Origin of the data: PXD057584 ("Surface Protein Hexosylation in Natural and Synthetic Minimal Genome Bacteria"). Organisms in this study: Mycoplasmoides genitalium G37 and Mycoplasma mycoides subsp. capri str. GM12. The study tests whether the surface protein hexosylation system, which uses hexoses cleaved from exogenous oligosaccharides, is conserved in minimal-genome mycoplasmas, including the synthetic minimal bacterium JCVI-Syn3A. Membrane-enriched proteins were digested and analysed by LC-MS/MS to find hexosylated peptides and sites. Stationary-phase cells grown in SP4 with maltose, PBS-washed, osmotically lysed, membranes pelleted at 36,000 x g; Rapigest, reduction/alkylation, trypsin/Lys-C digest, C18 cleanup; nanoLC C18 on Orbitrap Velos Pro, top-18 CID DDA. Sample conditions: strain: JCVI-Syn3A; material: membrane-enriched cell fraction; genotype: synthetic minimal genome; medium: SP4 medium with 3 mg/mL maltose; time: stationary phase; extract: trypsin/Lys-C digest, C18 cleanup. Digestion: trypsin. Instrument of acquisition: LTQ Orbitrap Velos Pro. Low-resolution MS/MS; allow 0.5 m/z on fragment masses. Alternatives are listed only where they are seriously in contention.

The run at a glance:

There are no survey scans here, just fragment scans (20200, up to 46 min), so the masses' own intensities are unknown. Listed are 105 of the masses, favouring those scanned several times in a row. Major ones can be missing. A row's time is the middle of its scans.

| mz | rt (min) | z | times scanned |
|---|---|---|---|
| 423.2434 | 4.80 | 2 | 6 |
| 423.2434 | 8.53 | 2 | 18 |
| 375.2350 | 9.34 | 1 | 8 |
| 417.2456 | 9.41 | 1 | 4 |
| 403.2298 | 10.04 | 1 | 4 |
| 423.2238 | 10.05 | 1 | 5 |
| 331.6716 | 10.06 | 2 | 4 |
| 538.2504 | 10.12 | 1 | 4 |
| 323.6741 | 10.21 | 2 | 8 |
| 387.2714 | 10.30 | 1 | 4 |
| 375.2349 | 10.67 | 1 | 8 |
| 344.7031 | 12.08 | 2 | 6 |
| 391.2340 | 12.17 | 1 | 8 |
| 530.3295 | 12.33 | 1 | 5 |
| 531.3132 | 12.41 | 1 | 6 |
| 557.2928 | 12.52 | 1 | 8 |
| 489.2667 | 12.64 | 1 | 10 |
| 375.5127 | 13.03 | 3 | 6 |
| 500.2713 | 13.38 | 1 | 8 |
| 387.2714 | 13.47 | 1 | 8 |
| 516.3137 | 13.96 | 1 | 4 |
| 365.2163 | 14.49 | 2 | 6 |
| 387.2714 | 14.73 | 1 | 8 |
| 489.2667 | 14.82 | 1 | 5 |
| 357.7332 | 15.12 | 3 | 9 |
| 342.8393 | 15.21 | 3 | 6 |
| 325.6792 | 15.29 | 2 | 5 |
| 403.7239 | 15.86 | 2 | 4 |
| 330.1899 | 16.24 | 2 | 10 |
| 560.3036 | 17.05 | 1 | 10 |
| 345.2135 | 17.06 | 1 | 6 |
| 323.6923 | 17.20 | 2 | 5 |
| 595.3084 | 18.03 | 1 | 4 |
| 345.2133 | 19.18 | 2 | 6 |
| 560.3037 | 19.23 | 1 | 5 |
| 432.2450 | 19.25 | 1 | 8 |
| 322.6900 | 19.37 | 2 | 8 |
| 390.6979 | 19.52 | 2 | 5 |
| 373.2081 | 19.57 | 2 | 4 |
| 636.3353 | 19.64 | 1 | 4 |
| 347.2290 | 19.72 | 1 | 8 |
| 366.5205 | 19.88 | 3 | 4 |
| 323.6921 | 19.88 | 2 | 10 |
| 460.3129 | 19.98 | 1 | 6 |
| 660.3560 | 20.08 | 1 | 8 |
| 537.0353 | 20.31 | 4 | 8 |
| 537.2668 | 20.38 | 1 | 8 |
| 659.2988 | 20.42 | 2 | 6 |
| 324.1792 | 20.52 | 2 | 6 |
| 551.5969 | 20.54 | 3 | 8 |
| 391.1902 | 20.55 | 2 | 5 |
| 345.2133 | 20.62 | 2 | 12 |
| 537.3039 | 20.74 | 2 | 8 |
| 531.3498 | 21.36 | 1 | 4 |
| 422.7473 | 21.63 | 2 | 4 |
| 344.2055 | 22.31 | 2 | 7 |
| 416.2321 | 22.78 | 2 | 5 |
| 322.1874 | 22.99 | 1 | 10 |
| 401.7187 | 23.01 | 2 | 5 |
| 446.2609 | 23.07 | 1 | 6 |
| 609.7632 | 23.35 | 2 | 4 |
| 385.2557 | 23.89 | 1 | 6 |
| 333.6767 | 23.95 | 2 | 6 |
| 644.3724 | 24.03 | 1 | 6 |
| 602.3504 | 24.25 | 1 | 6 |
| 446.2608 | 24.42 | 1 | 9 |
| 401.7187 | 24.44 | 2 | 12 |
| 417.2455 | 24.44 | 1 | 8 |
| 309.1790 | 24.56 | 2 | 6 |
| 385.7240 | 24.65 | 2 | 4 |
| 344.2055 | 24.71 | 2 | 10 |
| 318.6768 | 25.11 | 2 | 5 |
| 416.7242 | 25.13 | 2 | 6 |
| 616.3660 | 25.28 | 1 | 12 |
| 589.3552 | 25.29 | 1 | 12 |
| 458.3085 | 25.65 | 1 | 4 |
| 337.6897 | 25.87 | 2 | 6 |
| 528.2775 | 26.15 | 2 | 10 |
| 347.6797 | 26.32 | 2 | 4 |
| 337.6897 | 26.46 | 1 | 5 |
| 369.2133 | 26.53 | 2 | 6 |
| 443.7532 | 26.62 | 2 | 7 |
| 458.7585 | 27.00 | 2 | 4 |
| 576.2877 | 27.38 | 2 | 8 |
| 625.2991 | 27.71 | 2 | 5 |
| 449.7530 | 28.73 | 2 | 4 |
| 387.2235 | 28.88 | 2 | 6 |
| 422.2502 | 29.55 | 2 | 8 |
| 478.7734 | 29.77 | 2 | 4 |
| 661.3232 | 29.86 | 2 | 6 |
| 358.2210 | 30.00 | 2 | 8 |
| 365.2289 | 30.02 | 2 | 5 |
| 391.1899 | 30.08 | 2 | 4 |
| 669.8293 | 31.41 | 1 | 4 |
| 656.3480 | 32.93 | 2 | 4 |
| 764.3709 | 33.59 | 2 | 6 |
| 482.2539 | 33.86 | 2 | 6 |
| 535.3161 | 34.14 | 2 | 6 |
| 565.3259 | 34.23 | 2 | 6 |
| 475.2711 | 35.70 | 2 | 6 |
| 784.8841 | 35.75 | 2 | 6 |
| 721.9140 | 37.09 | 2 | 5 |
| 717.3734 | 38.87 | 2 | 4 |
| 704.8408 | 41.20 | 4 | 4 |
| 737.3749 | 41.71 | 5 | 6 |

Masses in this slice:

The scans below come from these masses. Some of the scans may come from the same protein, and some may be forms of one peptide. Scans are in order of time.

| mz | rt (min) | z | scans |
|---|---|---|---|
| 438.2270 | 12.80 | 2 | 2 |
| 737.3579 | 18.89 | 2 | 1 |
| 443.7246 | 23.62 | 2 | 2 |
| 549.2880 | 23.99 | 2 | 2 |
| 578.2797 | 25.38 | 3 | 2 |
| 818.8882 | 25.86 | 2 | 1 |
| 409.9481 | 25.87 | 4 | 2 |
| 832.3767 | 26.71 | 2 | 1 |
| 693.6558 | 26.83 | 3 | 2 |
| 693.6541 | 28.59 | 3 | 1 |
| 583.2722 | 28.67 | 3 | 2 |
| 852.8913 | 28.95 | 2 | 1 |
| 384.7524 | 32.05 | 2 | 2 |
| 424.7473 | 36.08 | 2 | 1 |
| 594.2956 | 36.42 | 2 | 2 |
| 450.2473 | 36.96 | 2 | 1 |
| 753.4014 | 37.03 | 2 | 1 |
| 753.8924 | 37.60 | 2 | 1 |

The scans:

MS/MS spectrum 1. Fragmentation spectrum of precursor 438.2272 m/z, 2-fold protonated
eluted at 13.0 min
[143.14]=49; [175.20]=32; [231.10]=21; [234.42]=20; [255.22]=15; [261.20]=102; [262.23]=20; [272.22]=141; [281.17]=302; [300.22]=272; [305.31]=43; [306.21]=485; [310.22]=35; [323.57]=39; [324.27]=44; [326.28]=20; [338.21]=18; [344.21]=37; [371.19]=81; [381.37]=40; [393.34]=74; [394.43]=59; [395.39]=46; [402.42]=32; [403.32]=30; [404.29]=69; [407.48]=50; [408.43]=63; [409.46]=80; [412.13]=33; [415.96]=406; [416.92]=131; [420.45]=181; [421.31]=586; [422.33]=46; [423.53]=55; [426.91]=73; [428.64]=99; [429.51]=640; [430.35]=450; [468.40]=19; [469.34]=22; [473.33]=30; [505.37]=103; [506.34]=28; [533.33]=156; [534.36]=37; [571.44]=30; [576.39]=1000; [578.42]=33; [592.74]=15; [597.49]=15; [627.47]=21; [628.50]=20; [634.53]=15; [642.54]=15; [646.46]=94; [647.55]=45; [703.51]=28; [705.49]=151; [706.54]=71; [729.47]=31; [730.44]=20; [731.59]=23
Putative IDs: unassigned

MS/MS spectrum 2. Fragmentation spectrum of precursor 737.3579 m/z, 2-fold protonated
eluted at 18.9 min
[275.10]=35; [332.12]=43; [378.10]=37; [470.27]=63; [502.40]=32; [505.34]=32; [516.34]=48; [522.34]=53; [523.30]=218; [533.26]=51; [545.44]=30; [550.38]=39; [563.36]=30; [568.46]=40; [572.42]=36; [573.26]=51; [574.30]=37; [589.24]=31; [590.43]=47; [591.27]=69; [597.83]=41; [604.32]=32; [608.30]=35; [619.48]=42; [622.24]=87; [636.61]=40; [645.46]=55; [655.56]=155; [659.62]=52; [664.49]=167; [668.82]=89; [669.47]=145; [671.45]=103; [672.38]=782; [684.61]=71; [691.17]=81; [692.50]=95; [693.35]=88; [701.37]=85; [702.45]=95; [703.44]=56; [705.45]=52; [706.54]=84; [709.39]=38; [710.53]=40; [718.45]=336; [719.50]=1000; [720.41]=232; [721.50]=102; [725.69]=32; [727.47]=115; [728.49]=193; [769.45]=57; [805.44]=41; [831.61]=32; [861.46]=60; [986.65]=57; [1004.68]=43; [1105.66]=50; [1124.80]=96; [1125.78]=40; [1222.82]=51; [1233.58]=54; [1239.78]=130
Putative IDs:
* HPDLNKSPDAHDK | confident, 98%
Protein: Chaperone protein DnaJ (dnaJ, Q6MT07, Mycoplasma mycoides)
Fragment assignments:
332.12 b3-H2O
470.27 y4
568.46 y5-NH3
664.49 y6-H2O or b12(2+)
668.82 y12(2+)
705.45 b6
728.49 p-H2O(2+)
769.45 y7
986.65 b9-H2O
1004.68 b9
1124.80 y10
1125.78 y10 iso1
1239.78 y11

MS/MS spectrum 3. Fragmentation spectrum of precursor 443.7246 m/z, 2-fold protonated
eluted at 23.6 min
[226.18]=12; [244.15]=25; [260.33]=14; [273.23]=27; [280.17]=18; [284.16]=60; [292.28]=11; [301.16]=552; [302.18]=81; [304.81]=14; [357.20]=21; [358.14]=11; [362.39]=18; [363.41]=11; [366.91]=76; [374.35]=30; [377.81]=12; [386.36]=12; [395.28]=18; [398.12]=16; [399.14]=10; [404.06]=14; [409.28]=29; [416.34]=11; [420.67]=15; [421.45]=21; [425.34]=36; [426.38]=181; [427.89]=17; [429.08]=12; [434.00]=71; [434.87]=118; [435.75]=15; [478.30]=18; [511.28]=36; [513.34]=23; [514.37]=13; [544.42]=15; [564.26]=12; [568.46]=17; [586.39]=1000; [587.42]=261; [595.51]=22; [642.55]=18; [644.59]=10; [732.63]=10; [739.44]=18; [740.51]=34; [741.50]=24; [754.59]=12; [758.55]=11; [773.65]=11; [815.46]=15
Putative IDs:
* YHPDLNK | fairly confident, 90%
Protein: Chaperone protein DnaJ (dnaJ, Q6MT07, Mycoplasma mycoides)
Fragment assignments:
244.15 y2-NH3
273.23 a2
284.16 b2-NH3
301.16 b2
374.35 y3
434.87 p-H2O(2+)
513.34 b4
586.39 y5
587.42 y5 iso1
740.51 b6

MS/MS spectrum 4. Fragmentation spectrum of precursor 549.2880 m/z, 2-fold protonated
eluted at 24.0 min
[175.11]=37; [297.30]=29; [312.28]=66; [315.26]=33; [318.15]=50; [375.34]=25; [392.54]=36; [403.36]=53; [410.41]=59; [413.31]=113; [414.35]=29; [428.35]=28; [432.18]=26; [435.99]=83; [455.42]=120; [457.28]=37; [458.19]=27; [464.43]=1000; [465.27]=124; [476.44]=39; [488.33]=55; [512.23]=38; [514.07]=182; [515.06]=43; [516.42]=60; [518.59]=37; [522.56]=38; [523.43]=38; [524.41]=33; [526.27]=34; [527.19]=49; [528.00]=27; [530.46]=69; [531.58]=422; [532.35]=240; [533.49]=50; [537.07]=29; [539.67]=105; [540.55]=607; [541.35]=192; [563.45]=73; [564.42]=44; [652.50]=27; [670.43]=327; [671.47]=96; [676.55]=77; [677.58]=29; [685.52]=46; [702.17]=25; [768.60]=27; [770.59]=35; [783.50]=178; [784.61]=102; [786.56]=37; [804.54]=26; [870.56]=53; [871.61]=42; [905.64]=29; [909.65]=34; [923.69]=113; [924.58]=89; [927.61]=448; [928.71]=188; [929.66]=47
Putative IDs:
* AVGSLEQTHR | confident, 99%
Protein: Large ribosomal subunit protein uL29 (rpmC, A0AAE2JTR1, Mycoplasma mycoides)
Fragment assignments:
175.11 y1
297.30 b4-H2O
312.28 y2
315.26 b4
410.41 b5-H2O
413.31 y3
414.35 y3 iso1
428.35 b5
435.99 y7(2+)
455.42 y8-H2O(2+)
464.43 y8(2+)
514.07 y9(2+)
540.55 p-H2O(2+)
541.35 y4
652.50 y5-H2O
670.43 y5
671.47 y5 iso1
685.52 b7
783.50 y6
784.61 y6 iso1
786.56 b8
870.56 y7
923.69 b9
927.61 y8
928.71 y8 iso1

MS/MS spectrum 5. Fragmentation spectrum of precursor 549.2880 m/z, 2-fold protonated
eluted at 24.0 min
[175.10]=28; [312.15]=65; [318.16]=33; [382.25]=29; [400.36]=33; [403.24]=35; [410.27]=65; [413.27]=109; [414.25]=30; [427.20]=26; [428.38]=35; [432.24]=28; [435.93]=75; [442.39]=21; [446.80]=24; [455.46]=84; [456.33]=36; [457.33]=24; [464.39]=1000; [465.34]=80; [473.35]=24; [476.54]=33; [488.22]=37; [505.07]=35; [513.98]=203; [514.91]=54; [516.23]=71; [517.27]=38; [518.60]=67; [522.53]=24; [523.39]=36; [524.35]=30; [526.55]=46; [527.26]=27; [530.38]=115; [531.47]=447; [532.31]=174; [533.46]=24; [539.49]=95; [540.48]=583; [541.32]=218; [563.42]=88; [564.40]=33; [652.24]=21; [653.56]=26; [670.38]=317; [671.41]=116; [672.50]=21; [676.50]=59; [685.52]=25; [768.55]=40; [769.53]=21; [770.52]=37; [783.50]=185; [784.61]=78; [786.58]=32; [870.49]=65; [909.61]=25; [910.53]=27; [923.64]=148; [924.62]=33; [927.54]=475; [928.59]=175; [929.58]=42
Same precursor as scan 4 and at about the same time. Shared peaks include scan 4's y3, y4, y5, y6, y7, y8, y8(2+) and y9(2+).
Putative IDs:
* AVGSLEQTHR | confident, 99%
Protein: Large ribosomal subunit protein uL29 (rpmC, A0AAE2JTR1, Mycoplasma mycoides)
Fragment assignments:
175.10 y1
312.15 y2
410.27 b5-H2O
413.27 y3
414.25 y3 iso1
428.38 b5
455.46 y8-H2O(2+)
464.39 y8(2+)
513.98 y9(2+)
523.39 y4-H2O
540.48 p-H2O(2+)
541.32 y4
670.38 y5
671.41 y5 iso1
685.52 b7
783.50 y6
784.61 y6 iso1
786.58 b8
870.49 y7
910.53 y8-NH3
923.64 b9
924.62 b9 iso1
927.54 y8
928.59 y8 iso1

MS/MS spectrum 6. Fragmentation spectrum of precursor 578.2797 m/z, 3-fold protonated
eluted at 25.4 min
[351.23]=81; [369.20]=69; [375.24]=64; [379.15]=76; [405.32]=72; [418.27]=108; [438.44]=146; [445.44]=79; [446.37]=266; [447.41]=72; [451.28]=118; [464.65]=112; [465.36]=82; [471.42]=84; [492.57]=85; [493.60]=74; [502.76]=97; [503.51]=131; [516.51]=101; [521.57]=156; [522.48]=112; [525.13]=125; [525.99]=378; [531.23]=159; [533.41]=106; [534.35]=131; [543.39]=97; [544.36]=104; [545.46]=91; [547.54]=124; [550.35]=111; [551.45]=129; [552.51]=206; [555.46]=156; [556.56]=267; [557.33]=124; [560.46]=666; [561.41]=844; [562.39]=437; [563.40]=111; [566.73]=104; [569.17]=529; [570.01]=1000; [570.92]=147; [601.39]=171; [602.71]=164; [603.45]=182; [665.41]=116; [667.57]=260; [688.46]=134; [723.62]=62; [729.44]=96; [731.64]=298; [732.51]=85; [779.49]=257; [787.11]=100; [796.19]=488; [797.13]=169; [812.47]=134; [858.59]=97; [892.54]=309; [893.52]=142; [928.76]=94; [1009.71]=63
Putative IDs:
* AAEQETVEPDTKGETK | confident, 99%
Protein: Large ribosomal subunit protein uL29 (rpmC, A0AAE2JTR1, Mycoplasma mycoides)
Fragment assignments:
438.44 y8(2+)
445.44 y12(3+)
502.76 y9(2+)
552.51 y10(2+)
602.71 y11(2+)
667.57 y12(2+)
729.44 b7
731.64 y13(2+)
796.19 y14(2+)

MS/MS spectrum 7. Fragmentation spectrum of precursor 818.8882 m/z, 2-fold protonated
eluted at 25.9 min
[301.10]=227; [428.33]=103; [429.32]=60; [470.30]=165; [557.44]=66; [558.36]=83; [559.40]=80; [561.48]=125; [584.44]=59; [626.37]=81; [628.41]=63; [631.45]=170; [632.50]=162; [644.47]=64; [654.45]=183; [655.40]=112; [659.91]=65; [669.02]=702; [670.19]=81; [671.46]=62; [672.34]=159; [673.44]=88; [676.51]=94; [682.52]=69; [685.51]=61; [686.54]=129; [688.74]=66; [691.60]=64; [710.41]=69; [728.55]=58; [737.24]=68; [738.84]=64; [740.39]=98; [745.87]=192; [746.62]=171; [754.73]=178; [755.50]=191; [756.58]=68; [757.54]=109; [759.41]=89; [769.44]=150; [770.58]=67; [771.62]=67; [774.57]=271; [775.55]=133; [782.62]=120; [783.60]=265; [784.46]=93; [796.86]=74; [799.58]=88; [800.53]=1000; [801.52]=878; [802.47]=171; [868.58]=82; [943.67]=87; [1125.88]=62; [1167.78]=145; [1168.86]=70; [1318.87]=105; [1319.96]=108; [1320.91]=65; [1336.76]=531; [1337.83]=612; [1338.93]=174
Relative to scan 2, this peptide measures about 163.06 Da heavier. The peaks in common include scan 2's y4, y7 and y12(2+). Shifted by that mass: that scan's b6 to 868.58 (b7 here).
Putative IDs:
* YHPDLNKSPDAHDK | confident, 99%
Protein: Chaperone protein DnaJ (dnaJ, Q6MT07, Mycoplasma mycoides)
Fragment assignments:
301.10 b2
470.30 y4
584.44 b10(2+)
626.37 b5
659.91 y12-H2O(2+)
669.02 y12(2+)
682.52 y6
728.55 y13-H2O(2+)
740.39 b6
745.87 b13(2+)
769.44 y7
770.58 y7 iso1
868.58 b7
1336.76 y12

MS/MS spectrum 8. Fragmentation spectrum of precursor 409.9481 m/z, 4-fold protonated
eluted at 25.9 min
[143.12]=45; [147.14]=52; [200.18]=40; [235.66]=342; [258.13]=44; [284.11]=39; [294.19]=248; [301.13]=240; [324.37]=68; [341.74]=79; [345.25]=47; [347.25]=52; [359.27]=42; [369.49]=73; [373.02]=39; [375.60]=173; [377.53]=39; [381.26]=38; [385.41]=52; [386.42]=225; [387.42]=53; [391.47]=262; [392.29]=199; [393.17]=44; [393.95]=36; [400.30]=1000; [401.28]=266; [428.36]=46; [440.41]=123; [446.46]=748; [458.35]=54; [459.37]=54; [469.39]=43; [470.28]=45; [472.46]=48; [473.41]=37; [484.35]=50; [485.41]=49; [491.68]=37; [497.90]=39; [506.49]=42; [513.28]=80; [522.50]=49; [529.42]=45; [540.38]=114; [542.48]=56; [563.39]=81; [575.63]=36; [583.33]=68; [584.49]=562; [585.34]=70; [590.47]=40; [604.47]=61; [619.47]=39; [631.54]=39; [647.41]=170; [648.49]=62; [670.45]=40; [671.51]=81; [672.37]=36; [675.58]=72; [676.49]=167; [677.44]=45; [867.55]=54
The same neutral mass as scan 7, in a different charge state and at about the same time. Shared peaks include that scan's b2, b10(2+) and y4.
Putative IDs:
* YHPDLNKSPDAHDK | confident, 99%
Protein: Chaperone protein DnaJ (dnaJ, Q6MT07, Mycoplasma mycoides)
Fragment assignments:
147.14 y1
235.66 y4(2+)
301.13 b2
375.60 y10(3+)
385.41 y7(2+)
440.41 y8-H2O(2+) or y12-H2O(3+)
446.46 y12(3+)
470.28 y4
506.49 y9(2+)
513.28 b4
584.49 b10(2+)

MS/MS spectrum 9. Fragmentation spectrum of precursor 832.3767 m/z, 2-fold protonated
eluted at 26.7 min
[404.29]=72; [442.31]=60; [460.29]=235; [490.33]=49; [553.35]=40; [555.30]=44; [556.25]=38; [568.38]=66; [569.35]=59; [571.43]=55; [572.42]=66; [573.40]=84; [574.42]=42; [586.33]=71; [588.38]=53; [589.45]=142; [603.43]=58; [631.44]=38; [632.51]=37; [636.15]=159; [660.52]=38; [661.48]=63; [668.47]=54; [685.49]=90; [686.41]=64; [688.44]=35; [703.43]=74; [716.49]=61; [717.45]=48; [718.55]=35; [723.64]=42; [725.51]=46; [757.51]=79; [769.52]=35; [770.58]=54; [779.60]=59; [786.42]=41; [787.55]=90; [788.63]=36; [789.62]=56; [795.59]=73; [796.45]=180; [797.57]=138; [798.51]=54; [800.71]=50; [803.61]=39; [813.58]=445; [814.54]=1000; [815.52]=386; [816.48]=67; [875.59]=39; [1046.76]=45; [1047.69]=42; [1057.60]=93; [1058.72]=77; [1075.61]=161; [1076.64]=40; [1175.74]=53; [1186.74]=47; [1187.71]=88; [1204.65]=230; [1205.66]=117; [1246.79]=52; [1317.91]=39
Putative IDs:
* AM(ox)QAAEQETVEPDTK | confident, 99%
Protein: Large ribosomal subunit protein uL29 (rpmC, A0AAE2JTR1, Mycoplasma mycoides)
Fragment assignments:
442.31 y4-H2O
460.29 y4
571.43 y5-H2O
572.42 y5-NH3
589.45 y5
688.44 y6
789.62 y7
875.59 b8
1057.60 b10-H2O
1058.72 b10-H2O iso1
1075.61 b10
1076.64 b10 iso1
1175.74 y10
1186.74 b11-H2O
1187.71 b11-NH3
1204.65 b11
1205.66 b11 iso1
1246.79 y11

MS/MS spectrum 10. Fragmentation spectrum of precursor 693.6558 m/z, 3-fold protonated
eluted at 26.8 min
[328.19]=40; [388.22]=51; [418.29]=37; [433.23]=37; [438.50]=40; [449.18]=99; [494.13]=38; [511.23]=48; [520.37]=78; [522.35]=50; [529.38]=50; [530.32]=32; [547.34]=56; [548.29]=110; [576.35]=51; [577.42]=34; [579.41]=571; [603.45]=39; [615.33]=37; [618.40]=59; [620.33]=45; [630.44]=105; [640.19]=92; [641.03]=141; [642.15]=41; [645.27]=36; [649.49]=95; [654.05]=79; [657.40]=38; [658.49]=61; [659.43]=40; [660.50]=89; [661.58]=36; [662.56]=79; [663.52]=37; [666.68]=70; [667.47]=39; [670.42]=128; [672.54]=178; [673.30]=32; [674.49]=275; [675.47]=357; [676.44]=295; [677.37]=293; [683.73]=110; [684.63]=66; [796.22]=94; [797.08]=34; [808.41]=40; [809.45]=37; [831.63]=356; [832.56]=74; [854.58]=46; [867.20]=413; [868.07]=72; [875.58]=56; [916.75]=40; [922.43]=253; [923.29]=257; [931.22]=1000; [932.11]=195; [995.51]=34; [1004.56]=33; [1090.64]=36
Putative IDs:
* AM(ox)QAAEQETVEPDTKGETK | confident, 99%
Protein: Large ribosomal subunit protein uL29 (rpmC, A0AAE2JTR1, Mycoplasma mycoides)
Fragment assignments:
418.29 b4
618.40 b6
670.42 y18(3+)
796.22 y14(2+)
831.63 y15(2+)
867.20 y16(2+)
922.43 y17-NH3(2+) or y17-H2O(2+)
931.22 y17(2+)

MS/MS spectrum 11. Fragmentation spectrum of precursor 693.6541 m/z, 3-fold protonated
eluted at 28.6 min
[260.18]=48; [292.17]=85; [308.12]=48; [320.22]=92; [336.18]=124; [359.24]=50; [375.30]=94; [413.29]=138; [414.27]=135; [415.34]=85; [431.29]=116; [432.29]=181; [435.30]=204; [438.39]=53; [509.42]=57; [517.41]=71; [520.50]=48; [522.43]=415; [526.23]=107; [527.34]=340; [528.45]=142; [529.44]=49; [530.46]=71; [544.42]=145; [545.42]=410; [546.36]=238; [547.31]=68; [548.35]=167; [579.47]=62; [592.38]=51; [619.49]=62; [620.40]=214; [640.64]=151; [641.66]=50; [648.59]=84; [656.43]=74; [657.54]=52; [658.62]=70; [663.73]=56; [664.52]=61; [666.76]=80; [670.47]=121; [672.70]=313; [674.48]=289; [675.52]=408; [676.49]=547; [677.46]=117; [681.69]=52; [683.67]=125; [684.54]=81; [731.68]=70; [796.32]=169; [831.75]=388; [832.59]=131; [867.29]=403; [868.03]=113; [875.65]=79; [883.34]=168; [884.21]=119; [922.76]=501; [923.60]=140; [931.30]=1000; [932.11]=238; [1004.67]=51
Same precursor as scan 10, but 2 min later. The peaks in common include that scan's y14(2+), y15(2+), y16(2+) and y17(2+).
Putative IDs:
* AM(ox)QAAEQETVEPDTKGETK | fairly confident, 95%
Protein: Large ribosomal subunit protein uL29 (rpmC, A0AAE2JTR1, Mycoplasma mycoides)
Fragment assignments:
359.24 y3-H2O
731.68 y13(2+)
796.32 y14(2+)
831.75 y15(2+)
867.29 y16(2+)
931.30 y17(2+)

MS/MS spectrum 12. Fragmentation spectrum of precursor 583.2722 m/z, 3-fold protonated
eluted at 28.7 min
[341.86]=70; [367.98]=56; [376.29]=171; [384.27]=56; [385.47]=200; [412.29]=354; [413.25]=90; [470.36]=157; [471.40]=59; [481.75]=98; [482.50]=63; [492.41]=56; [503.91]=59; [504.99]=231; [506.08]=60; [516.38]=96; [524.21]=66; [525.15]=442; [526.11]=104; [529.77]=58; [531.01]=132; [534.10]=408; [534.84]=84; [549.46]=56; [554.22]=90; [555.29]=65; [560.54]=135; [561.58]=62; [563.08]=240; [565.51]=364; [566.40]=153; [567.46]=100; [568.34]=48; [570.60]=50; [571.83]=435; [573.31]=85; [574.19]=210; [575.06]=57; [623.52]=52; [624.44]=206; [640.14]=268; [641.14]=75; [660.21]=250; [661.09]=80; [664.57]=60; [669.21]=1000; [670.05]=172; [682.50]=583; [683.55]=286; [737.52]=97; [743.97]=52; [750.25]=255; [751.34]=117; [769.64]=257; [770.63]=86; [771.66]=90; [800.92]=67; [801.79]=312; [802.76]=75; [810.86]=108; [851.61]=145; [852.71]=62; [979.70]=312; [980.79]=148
Against scan 8, the neutral mass is about 111.03 Da heavier. Recurring here: that scan's y4 and y7(2+). Shifted by that mass, divided by the ion's charge: that scan's b2 to 412.29 (b3 here), b4 to 624.44 (b5 here), b10(2+) to 640.14 (b11(2+) here).
Putative IDs:
* (pyro)-QYHPDLNKSPDAHDK | confident, 99%
Protein: Chaperone protein DnaJ (dnaJ, Q6MT07, Mycoplasma mycoides)
Fragment assignments:
341.86 y6(2+)
384.27 a3
385.47 y7(2+)
412.29 b3
413.25 b3 iso1
470.36 y4
471.40 y4 iso1
525.15 b9-H2O(2+)
534.10 b9(2+)
563.08 y10(2+)
624.44 b5
640.14 b11(2+)
664.57 y6-H2O
669.21 y12(2+)
682.50 y6
683.55 y6 iso1
737.52 b6 or y13(2+)
743.97 b13(2+)
769.64 y7
770.63 y7 iso1
801.79 b14(2+)
851.61 b7
852.71 b7 iso1
979.70 b8
980.79 b8 iso1

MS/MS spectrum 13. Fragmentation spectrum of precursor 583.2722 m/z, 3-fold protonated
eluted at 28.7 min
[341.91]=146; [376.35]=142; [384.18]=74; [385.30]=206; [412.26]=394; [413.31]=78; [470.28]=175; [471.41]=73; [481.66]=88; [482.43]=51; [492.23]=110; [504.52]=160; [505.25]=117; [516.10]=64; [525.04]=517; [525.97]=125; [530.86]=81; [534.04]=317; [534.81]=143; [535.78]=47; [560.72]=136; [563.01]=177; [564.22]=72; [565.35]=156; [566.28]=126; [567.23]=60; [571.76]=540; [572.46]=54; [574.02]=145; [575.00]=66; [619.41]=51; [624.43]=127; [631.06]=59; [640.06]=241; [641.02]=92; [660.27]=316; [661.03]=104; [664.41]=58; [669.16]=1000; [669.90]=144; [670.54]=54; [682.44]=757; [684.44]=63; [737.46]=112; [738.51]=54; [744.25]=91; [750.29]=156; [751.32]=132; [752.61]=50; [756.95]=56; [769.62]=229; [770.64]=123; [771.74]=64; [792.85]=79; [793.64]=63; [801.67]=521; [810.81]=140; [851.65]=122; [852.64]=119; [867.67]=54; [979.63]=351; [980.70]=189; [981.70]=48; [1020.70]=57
Same precursor as scan 12 and at about the same time. Recurring here: scan 12's b14(2+), y4, y6, y6(2+), y7, y7(2+), y10(2+) and y12(2+).
Putative IDs:
* (pyro)-QYHPDLNKSPDAHDK | confident, 99%
Protein: Chaperone protein DnaJ (dnaJ, Q6MT07, Mycoplasma mycoides)
Fragment assignments:
341.91 y6(2+)
384.18 a3
385.30 y7(2+)
412.26 b3
413.31 b3 iso1
470.28 y4
471.41 y4 iso1
492.23 y13(3+) or b4-NH3
525.04 b9-H2O(2+)
534.04 b9(2+)
563.01 y10(2+)
624.43 b5
640.06 b11(2+)
664.41 y6-H2O
669.16 y12(2+)
682.44 y6
737.46 b6 or y13(2+)
744.25 b13(2+)
769.62 y7
770.64 y7 iso1
801.67 b14(2+)
851.65 b7
979.63 b8
980.70 b8 iso1

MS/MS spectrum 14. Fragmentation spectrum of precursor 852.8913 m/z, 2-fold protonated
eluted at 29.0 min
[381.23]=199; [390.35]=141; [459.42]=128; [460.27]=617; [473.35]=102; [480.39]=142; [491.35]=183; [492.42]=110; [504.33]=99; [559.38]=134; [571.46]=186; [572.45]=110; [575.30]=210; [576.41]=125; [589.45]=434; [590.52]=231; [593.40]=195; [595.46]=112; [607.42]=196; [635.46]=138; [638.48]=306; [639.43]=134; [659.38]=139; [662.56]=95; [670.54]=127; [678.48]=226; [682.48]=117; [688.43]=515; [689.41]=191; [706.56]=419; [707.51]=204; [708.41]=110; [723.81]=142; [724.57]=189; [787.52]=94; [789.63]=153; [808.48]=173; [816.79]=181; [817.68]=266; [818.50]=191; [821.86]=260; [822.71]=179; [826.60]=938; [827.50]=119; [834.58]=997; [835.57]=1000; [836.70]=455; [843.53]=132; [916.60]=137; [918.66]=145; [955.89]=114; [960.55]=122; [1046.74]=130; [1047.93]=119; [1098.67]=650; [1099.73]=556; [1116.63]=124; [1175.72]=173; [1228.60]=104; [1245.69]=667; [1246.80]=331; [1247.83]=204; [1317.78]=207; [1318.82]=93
Compared with scan 9, this peptide measures about 41.03 Da heavier. Shared peaks include that scan's y5, y6, y7 and y10. Shifted by that mass: that scan's b8 to 916.60, b10 to 1116.63, b11 to 1245.69.
Putative IDs:
* (cam)-AMQAAEQETVEPDTK | tentative, 60%
* AM(cam)QAAEQETVEPDTK | doubtful, 10%
* something unlisted | doubtful, 30%
Protein: Large ribosomal subunit protein uL29 (rpmC, A0AAE2JTR1, Mycoplasma mycoides), if the peptide is right
Fragment assignments, taking the likeliest candidate:
459.42 b4
589.45 y5
659.38 b6
688.43 y6
689.41 y6 iso1
787.52 b7
789.63 y7
916.60 b8
918.66 y8
1046.74 y9
1098.67 b10-H2O
1099.73 b10-H2O iso1
1116.63 b10
1175.72 y10
1228.60 b11-NH3
1245.69 b11
1317.78 y12
1318.82 y12 iso1

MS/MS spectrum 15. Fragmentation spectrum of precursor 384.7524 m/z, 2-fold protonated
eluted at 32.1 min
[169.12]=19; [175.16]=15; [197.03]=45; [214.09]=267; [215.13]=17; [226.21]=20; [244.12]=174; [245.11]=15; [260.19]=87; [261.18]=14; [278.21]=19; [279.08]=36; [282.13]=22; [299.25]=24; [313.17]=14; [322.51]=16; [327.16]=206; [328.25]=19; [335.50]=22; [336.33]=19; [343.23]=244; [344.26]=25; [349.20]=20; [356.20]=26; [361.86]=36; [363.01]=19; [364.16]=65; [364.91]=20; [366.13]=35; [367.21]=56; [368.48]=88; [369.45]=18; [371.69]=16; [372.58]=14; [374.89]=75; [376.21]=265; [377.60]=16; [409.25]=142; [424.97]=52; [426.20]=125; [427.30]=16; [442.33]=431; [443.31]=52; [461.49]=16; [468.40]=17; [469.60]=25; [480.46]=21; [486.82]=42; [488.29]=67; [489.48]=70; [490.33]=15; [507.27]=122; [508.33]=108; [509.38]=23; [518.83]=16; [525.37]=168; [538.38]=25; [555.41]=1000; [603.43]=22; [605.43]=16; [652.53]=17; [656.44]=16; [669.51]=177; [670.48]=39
Putative IDs:
* VNIVVPK | confident, 98%
Protein: Chaperone protein DnaJ (dnaJ, Q6MT07, Mycoplasma mycoides)
Fragment assignments:
197.03 b2-NH3
214.09 b2
244.12 y2
299.25 a3
327.16 b3
343.23 y3
409.25 b4-NH3
426.20 b4
427.30 b4 iso1
442.33 y4
443.31 y4 iso1
507.27 b5-H2O
525.37 b5
538.38 y5-NH3
555.41 y5
669.51 y6
670.48 y6 iso1

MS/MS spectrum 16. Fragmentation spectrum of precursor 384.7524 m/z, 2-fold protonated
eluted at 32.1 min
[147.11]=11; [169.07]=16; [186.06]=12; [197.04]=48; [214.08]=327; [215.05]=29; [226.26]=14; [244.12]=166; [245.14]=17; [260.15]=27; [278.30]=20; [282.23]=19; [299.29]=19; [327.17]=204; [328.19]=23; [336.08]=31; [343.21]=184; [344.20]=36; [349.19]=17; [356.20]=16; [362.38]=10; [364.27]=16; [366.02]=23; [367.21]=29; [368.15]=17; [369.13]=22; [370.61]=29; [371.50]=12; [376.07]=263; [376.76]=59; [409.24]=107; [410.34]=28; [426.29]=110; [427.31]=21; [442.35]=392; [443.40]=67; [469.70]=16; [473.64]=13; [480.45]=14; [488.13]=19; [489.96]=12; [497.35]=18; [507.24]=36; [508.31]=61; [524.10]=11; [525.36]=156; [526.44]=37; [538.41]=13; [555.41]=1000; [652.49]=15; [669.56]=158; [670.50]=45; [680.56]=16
The same precursor as scan 15 and at about the same time. The peaks in common include scan 15's b3, b4, b5, y2, y3, y4, y5 and y6.
Putative IDs:
* VNIVVPK | confident, 99%
Protein: Chaperone protein DnaJ (dnaJ, Q6MT07, Mycoplasma mycoides)
Fragment assignments:
197.04 b2-NH3
214.08 b2
244.12 y2
327.17 b3
343.21 y3
376.07 p-H2O(2+)
409.24 b4-NH3
410.34 b4-NH3 iso1
426.29 b4
427.31 b4 iso1
442.35 y4
443.40 y4 iso1
508.31 b5-NH3
525.36 b5
526.44 b5 iso1
555.41 y5
669.56 y6
670.50 y6 iso1

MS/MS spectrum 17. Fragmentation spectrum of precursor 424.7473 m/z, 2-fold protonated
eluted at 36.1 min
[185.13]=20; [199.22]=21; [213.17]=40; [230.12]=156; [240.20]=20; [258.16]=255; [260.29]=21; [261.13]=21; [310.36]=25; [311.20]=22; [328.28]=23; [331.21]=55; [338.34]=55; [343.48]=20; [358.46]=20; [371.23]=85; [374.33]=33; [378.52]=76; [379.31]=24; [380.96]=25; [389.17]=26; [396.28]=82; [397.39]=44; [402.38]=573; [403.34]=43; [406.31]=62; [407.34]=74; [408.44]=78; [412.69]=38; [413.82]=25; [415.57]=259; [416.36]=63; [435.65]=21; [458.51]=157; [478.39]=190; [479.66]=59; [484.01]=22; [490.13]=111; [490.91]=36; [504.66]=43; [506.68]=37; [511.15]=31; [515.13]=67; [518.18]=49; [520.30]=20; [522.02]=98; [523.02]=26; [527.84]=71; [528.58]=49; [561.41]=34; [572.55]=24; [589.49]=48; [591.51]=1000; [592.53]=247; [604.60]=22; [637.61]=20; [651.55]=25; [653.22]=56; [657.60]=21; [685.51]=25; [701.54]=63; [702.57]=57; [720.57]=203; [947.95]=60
Putative IDs:
* (cam)-AELFALK | tentative, 55%
* AE(cam)LFALK | doubtful, 15%
* something unlisted | doubtful, 30%
Protein: Large ribosomal subunit protein uL29 (rpmC, A0AAE2JTR1, Mycoplasma mycoides), if the peptide is right
Fragment assignments, taking the likeliest candidate:
230.12 a2
240.20 b2-H2O
258.16 b2
260.29 y2
371.23 b3
415.57 p-H2O(2+)
478.39 y4
561.41 a5
589.49 b5
591.51 y5
592.53 y5 iso1
720.57 y6

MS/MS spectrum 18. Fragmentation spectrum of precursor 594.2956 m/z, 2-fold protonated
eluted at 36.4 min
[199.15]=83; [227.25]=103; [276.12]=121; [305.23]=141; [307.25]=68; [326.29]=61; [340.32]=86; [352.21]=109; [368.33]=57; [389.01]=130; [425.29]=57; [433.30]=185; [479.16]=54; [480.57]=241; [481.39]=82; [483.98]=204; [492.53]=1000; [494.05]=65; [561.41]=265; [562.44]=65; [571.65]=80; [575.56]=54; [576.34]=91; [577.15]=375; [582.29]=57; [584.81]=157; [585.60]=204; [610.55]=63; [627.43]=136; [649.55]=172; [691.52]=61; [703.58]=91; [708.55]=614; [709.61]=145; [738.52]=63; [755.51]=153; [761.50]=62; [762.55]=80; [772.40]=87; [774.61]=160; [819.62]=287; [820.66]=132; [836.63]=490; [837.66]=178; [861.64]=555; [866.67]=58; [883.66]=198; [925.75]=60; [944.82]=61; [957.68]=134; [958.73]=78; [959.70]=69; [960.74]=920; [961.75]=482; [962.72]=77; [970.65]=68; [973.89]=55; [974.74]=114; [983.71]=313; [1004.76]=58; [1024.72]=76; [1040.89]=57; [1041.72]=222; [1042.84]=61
Putative IDs:
* GFFQFQQSAK | confident, 99%
Protein: Chaperone protein DnaJ (dnaJ, Q6MT07, Mycoplasma mycoides)
Fragment assignments:
305.23 y3
352.21 b3
433.30 y4
480.57 b4
481.39 b4 iso1
492.53 y8(2+)
561.41 y5
562.44 y5 iso1
585.60 p-H2O(2+)
610.55 b5-NH3
627.43 b5
691.52 y6-NH3
708.55 y6
709.61 y6 iso1
738.52 b6-NH3
755.51 b6
819.62 y7-NH3
820.66 y7-NH3 iso1
836.63 y7
837.66 y7 iso1
866.67 b7-NH3
883.66 b7
970.65 b8
983.71 y8
1024.72 b9-NH3
1041.72 b9
1042.84 b9 iso1

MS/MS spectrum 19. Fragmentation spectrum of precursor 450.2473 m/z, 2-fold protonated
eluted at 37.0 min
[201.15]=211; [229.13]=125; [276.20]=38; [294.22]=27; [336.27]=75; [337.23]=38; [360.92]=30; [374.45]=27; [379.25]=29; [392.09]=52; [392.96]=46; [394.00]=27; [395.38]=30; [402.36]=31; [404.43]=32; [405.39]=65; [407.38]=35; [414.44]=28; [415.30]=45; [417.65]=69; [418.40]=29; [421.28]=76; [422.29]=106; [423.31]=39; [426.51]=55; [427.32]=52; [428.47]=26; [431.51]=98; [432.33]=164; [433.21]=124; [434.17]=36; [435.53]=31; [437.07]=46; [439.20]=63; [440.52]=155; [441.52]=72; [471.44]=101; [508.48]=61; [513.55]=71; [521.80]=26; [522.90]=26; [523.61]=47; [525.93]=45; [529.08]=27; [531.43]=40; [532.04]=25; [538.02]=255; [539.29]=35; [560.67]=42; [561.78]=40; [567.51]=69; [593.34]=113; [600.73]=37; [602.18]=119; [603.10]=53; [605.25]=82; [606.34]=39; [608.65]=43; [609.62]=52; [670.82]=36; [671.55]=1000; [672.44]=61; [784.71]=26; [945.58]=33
Putative IDs:
* DIYLTFK | fairly confident, 95%
Protein: Chaperone protein DnaJ (dnaJ, Q6MT07, Mycoplasma mycoides)
Fragment assignments:
201.15 a2
229.13 b2
294.22 y2
395.38 y3
508.48 y4
671.55 y5
672.44 y5 iso1
784.71 y6

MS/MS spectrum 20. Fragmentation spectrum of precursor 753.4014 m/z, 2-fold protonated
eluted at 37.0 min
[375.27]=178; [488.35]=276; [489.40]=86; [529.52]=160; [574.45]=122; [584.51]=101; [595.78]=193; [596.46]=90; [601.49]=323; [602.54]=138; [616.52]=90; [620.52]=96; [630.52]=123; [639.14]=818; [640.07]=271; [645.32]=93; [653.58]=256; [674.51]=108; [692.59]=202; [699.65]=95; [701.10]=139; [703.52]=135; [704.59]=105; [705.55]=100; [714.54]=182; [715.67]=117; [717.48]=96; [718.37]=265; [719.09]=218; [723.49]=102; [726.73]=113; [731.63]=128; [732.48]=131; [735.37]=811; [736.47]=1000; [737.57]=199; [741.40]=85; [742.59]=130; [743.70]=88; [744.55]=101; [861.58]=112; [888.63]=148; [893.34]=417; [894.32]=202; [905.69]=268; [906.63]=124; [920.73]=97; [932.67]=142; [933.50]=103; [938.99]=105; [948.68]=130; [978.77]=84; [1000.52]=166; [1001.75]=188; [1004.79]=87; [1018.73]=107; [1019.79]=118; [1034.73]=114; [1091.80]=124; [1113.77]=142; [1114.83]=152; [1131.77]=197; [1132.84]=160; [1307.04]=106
Putative IDs:
* SINSNEFIIINNK | confident, 99%
Protein: Chaperone protein DnaJ (dnaJ, Q6MT07, Mycoplasma mycoides)
Fragment assignments:
375.27 y3
488.35 y4
489.40 y4 iso1
596.46 y10(2+)
601.49 y5
602.54 y5 iso1
645.32 b6
653.58 y11(2+)
714.54 y6
744.55 p-H2O(2+)
861.58 y7
1000.52 b9-H2O
1018.73 b9
1113.77 b10-H2O
1131.77 b10
1132.84 b10 iso1

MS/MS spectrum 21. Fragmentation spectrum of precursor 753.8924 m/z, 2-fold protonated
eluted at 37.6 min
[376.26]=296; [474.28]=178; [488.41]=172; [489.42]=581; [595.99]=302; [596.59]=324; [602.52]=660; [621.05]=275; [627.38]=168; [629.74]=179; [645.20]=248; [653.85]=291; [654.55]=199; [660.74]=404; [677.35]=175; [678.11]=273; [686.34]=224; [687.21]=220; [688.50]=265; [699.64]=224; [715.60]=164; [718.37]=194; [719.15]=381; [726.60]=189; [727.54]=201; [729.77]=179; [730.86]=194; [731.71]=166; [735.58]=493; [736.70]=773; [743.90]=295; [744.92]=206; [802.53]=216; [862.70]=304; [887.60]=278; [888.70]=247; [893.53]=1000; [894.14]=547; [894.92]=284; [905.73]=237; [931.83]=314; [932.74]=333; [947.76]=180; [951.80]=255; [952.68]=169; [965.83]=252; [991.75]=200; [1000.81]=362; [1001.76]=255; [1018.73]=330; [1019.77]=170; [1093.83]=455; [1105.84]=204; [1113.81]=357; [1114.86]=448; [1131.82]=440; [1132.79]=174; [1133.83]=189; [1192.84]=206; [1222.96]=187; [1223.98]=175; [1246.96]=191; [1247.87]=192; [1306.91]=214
Putative IDs:
* SINSNEFIIIN(deam)NK | tentative, 55%
* SINSNEFIIINN(deam)K | tentative, 40%
Protein: Chaperone protein DnaJ (dnaJ, Q6MT07, Mycoplasma mycoides)
Fragment assignments, taking the likeliest candidate:
376.26 y3
488.41 a5
489.42 y4
602.52 y5
627.38 b6-H2O
715.60 y6
862.70 y7
887.60 b8-H2O
905.73 b8
991.75 y8
1018.73 b9
1019.77 b9 iso1
1105.84 y9
1131.82 b10
1132.79 b10 iso1
1192.84 y10
1306.91 y11

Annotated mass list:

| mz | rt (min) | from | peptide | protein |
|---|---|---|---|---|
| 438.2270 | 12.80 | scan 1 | unassigned | - |
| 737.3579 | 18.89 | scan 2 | HPDLNKSPDAHDK | dnaJ |
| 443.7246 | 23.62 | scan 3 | YHPDLNK | dnaJ |
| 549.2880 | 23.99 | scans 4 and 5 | AVGSLEQTHR | rpmC |
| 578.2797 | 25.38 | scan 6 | AAEQETVEPDTKGETK | rpmC |
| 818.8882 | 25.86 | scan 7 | YHPDLNKSPDAHDK | dnaJ |
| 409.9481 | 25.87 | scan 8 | YHPDLNKSPDAHDK | dnaJ |
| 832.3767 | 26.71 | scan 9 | AM(ox)QAAEQETVEPDTK | rpmC |
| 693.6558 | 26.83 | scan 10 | AM(ox)QAAEQETVEPDTKGETK | rpmC |
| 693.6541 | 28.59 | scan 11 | AM(ox)QAAEQETVEPDTKGETK | rpmC |
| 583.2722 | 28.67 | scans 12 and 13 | (pyro)-QYHPDLNKSPDAHDK | dnaJ |
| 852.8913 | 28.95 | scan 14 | (cam)-AMQAAEQETVEPDTK (uncertain) | rpmC, if the peptide is right |
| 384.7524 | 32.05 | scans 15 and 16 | VNIVVPK | dnaJ |
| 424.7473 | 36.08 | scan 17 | (cam)-AELFALK (uncertain) | rpmC, if the peptide is right |
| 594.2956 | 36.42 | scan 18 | GFFQFQQSAK | dnaJ |
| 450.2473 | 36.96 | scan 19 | DIYLTFK | dnaJ |
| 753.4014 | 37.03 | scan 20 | SINSNEFIIINNK | dnaJ |
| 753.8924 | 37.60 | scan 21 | SINSNEFIIIN(deam)NK (site uncertain) | dnaJ |

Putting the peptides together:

- Scans 2, 3, 7, 8, 12, 13, 15, 16, 18, 19, 20 and 21: 8 peptides of Chaperone protein DnaJ (dnaJ, Q6MT07, Mycoplasma mycoides). These scans cover residues 31-45, 128-134, 185-194, 309-321 and 339-345 of its 372 residues.
- Scans 4, 5, 6, 9, 10 and 11: 4 peptides of Large ribosomal subunit protein uL29 (rpmC, A0AAE2JTR1, Mycoplasma mycoides). These scans cover residues 36-45 and 120-138 of its 138 residues. Scans 14 and 17 may belong here too.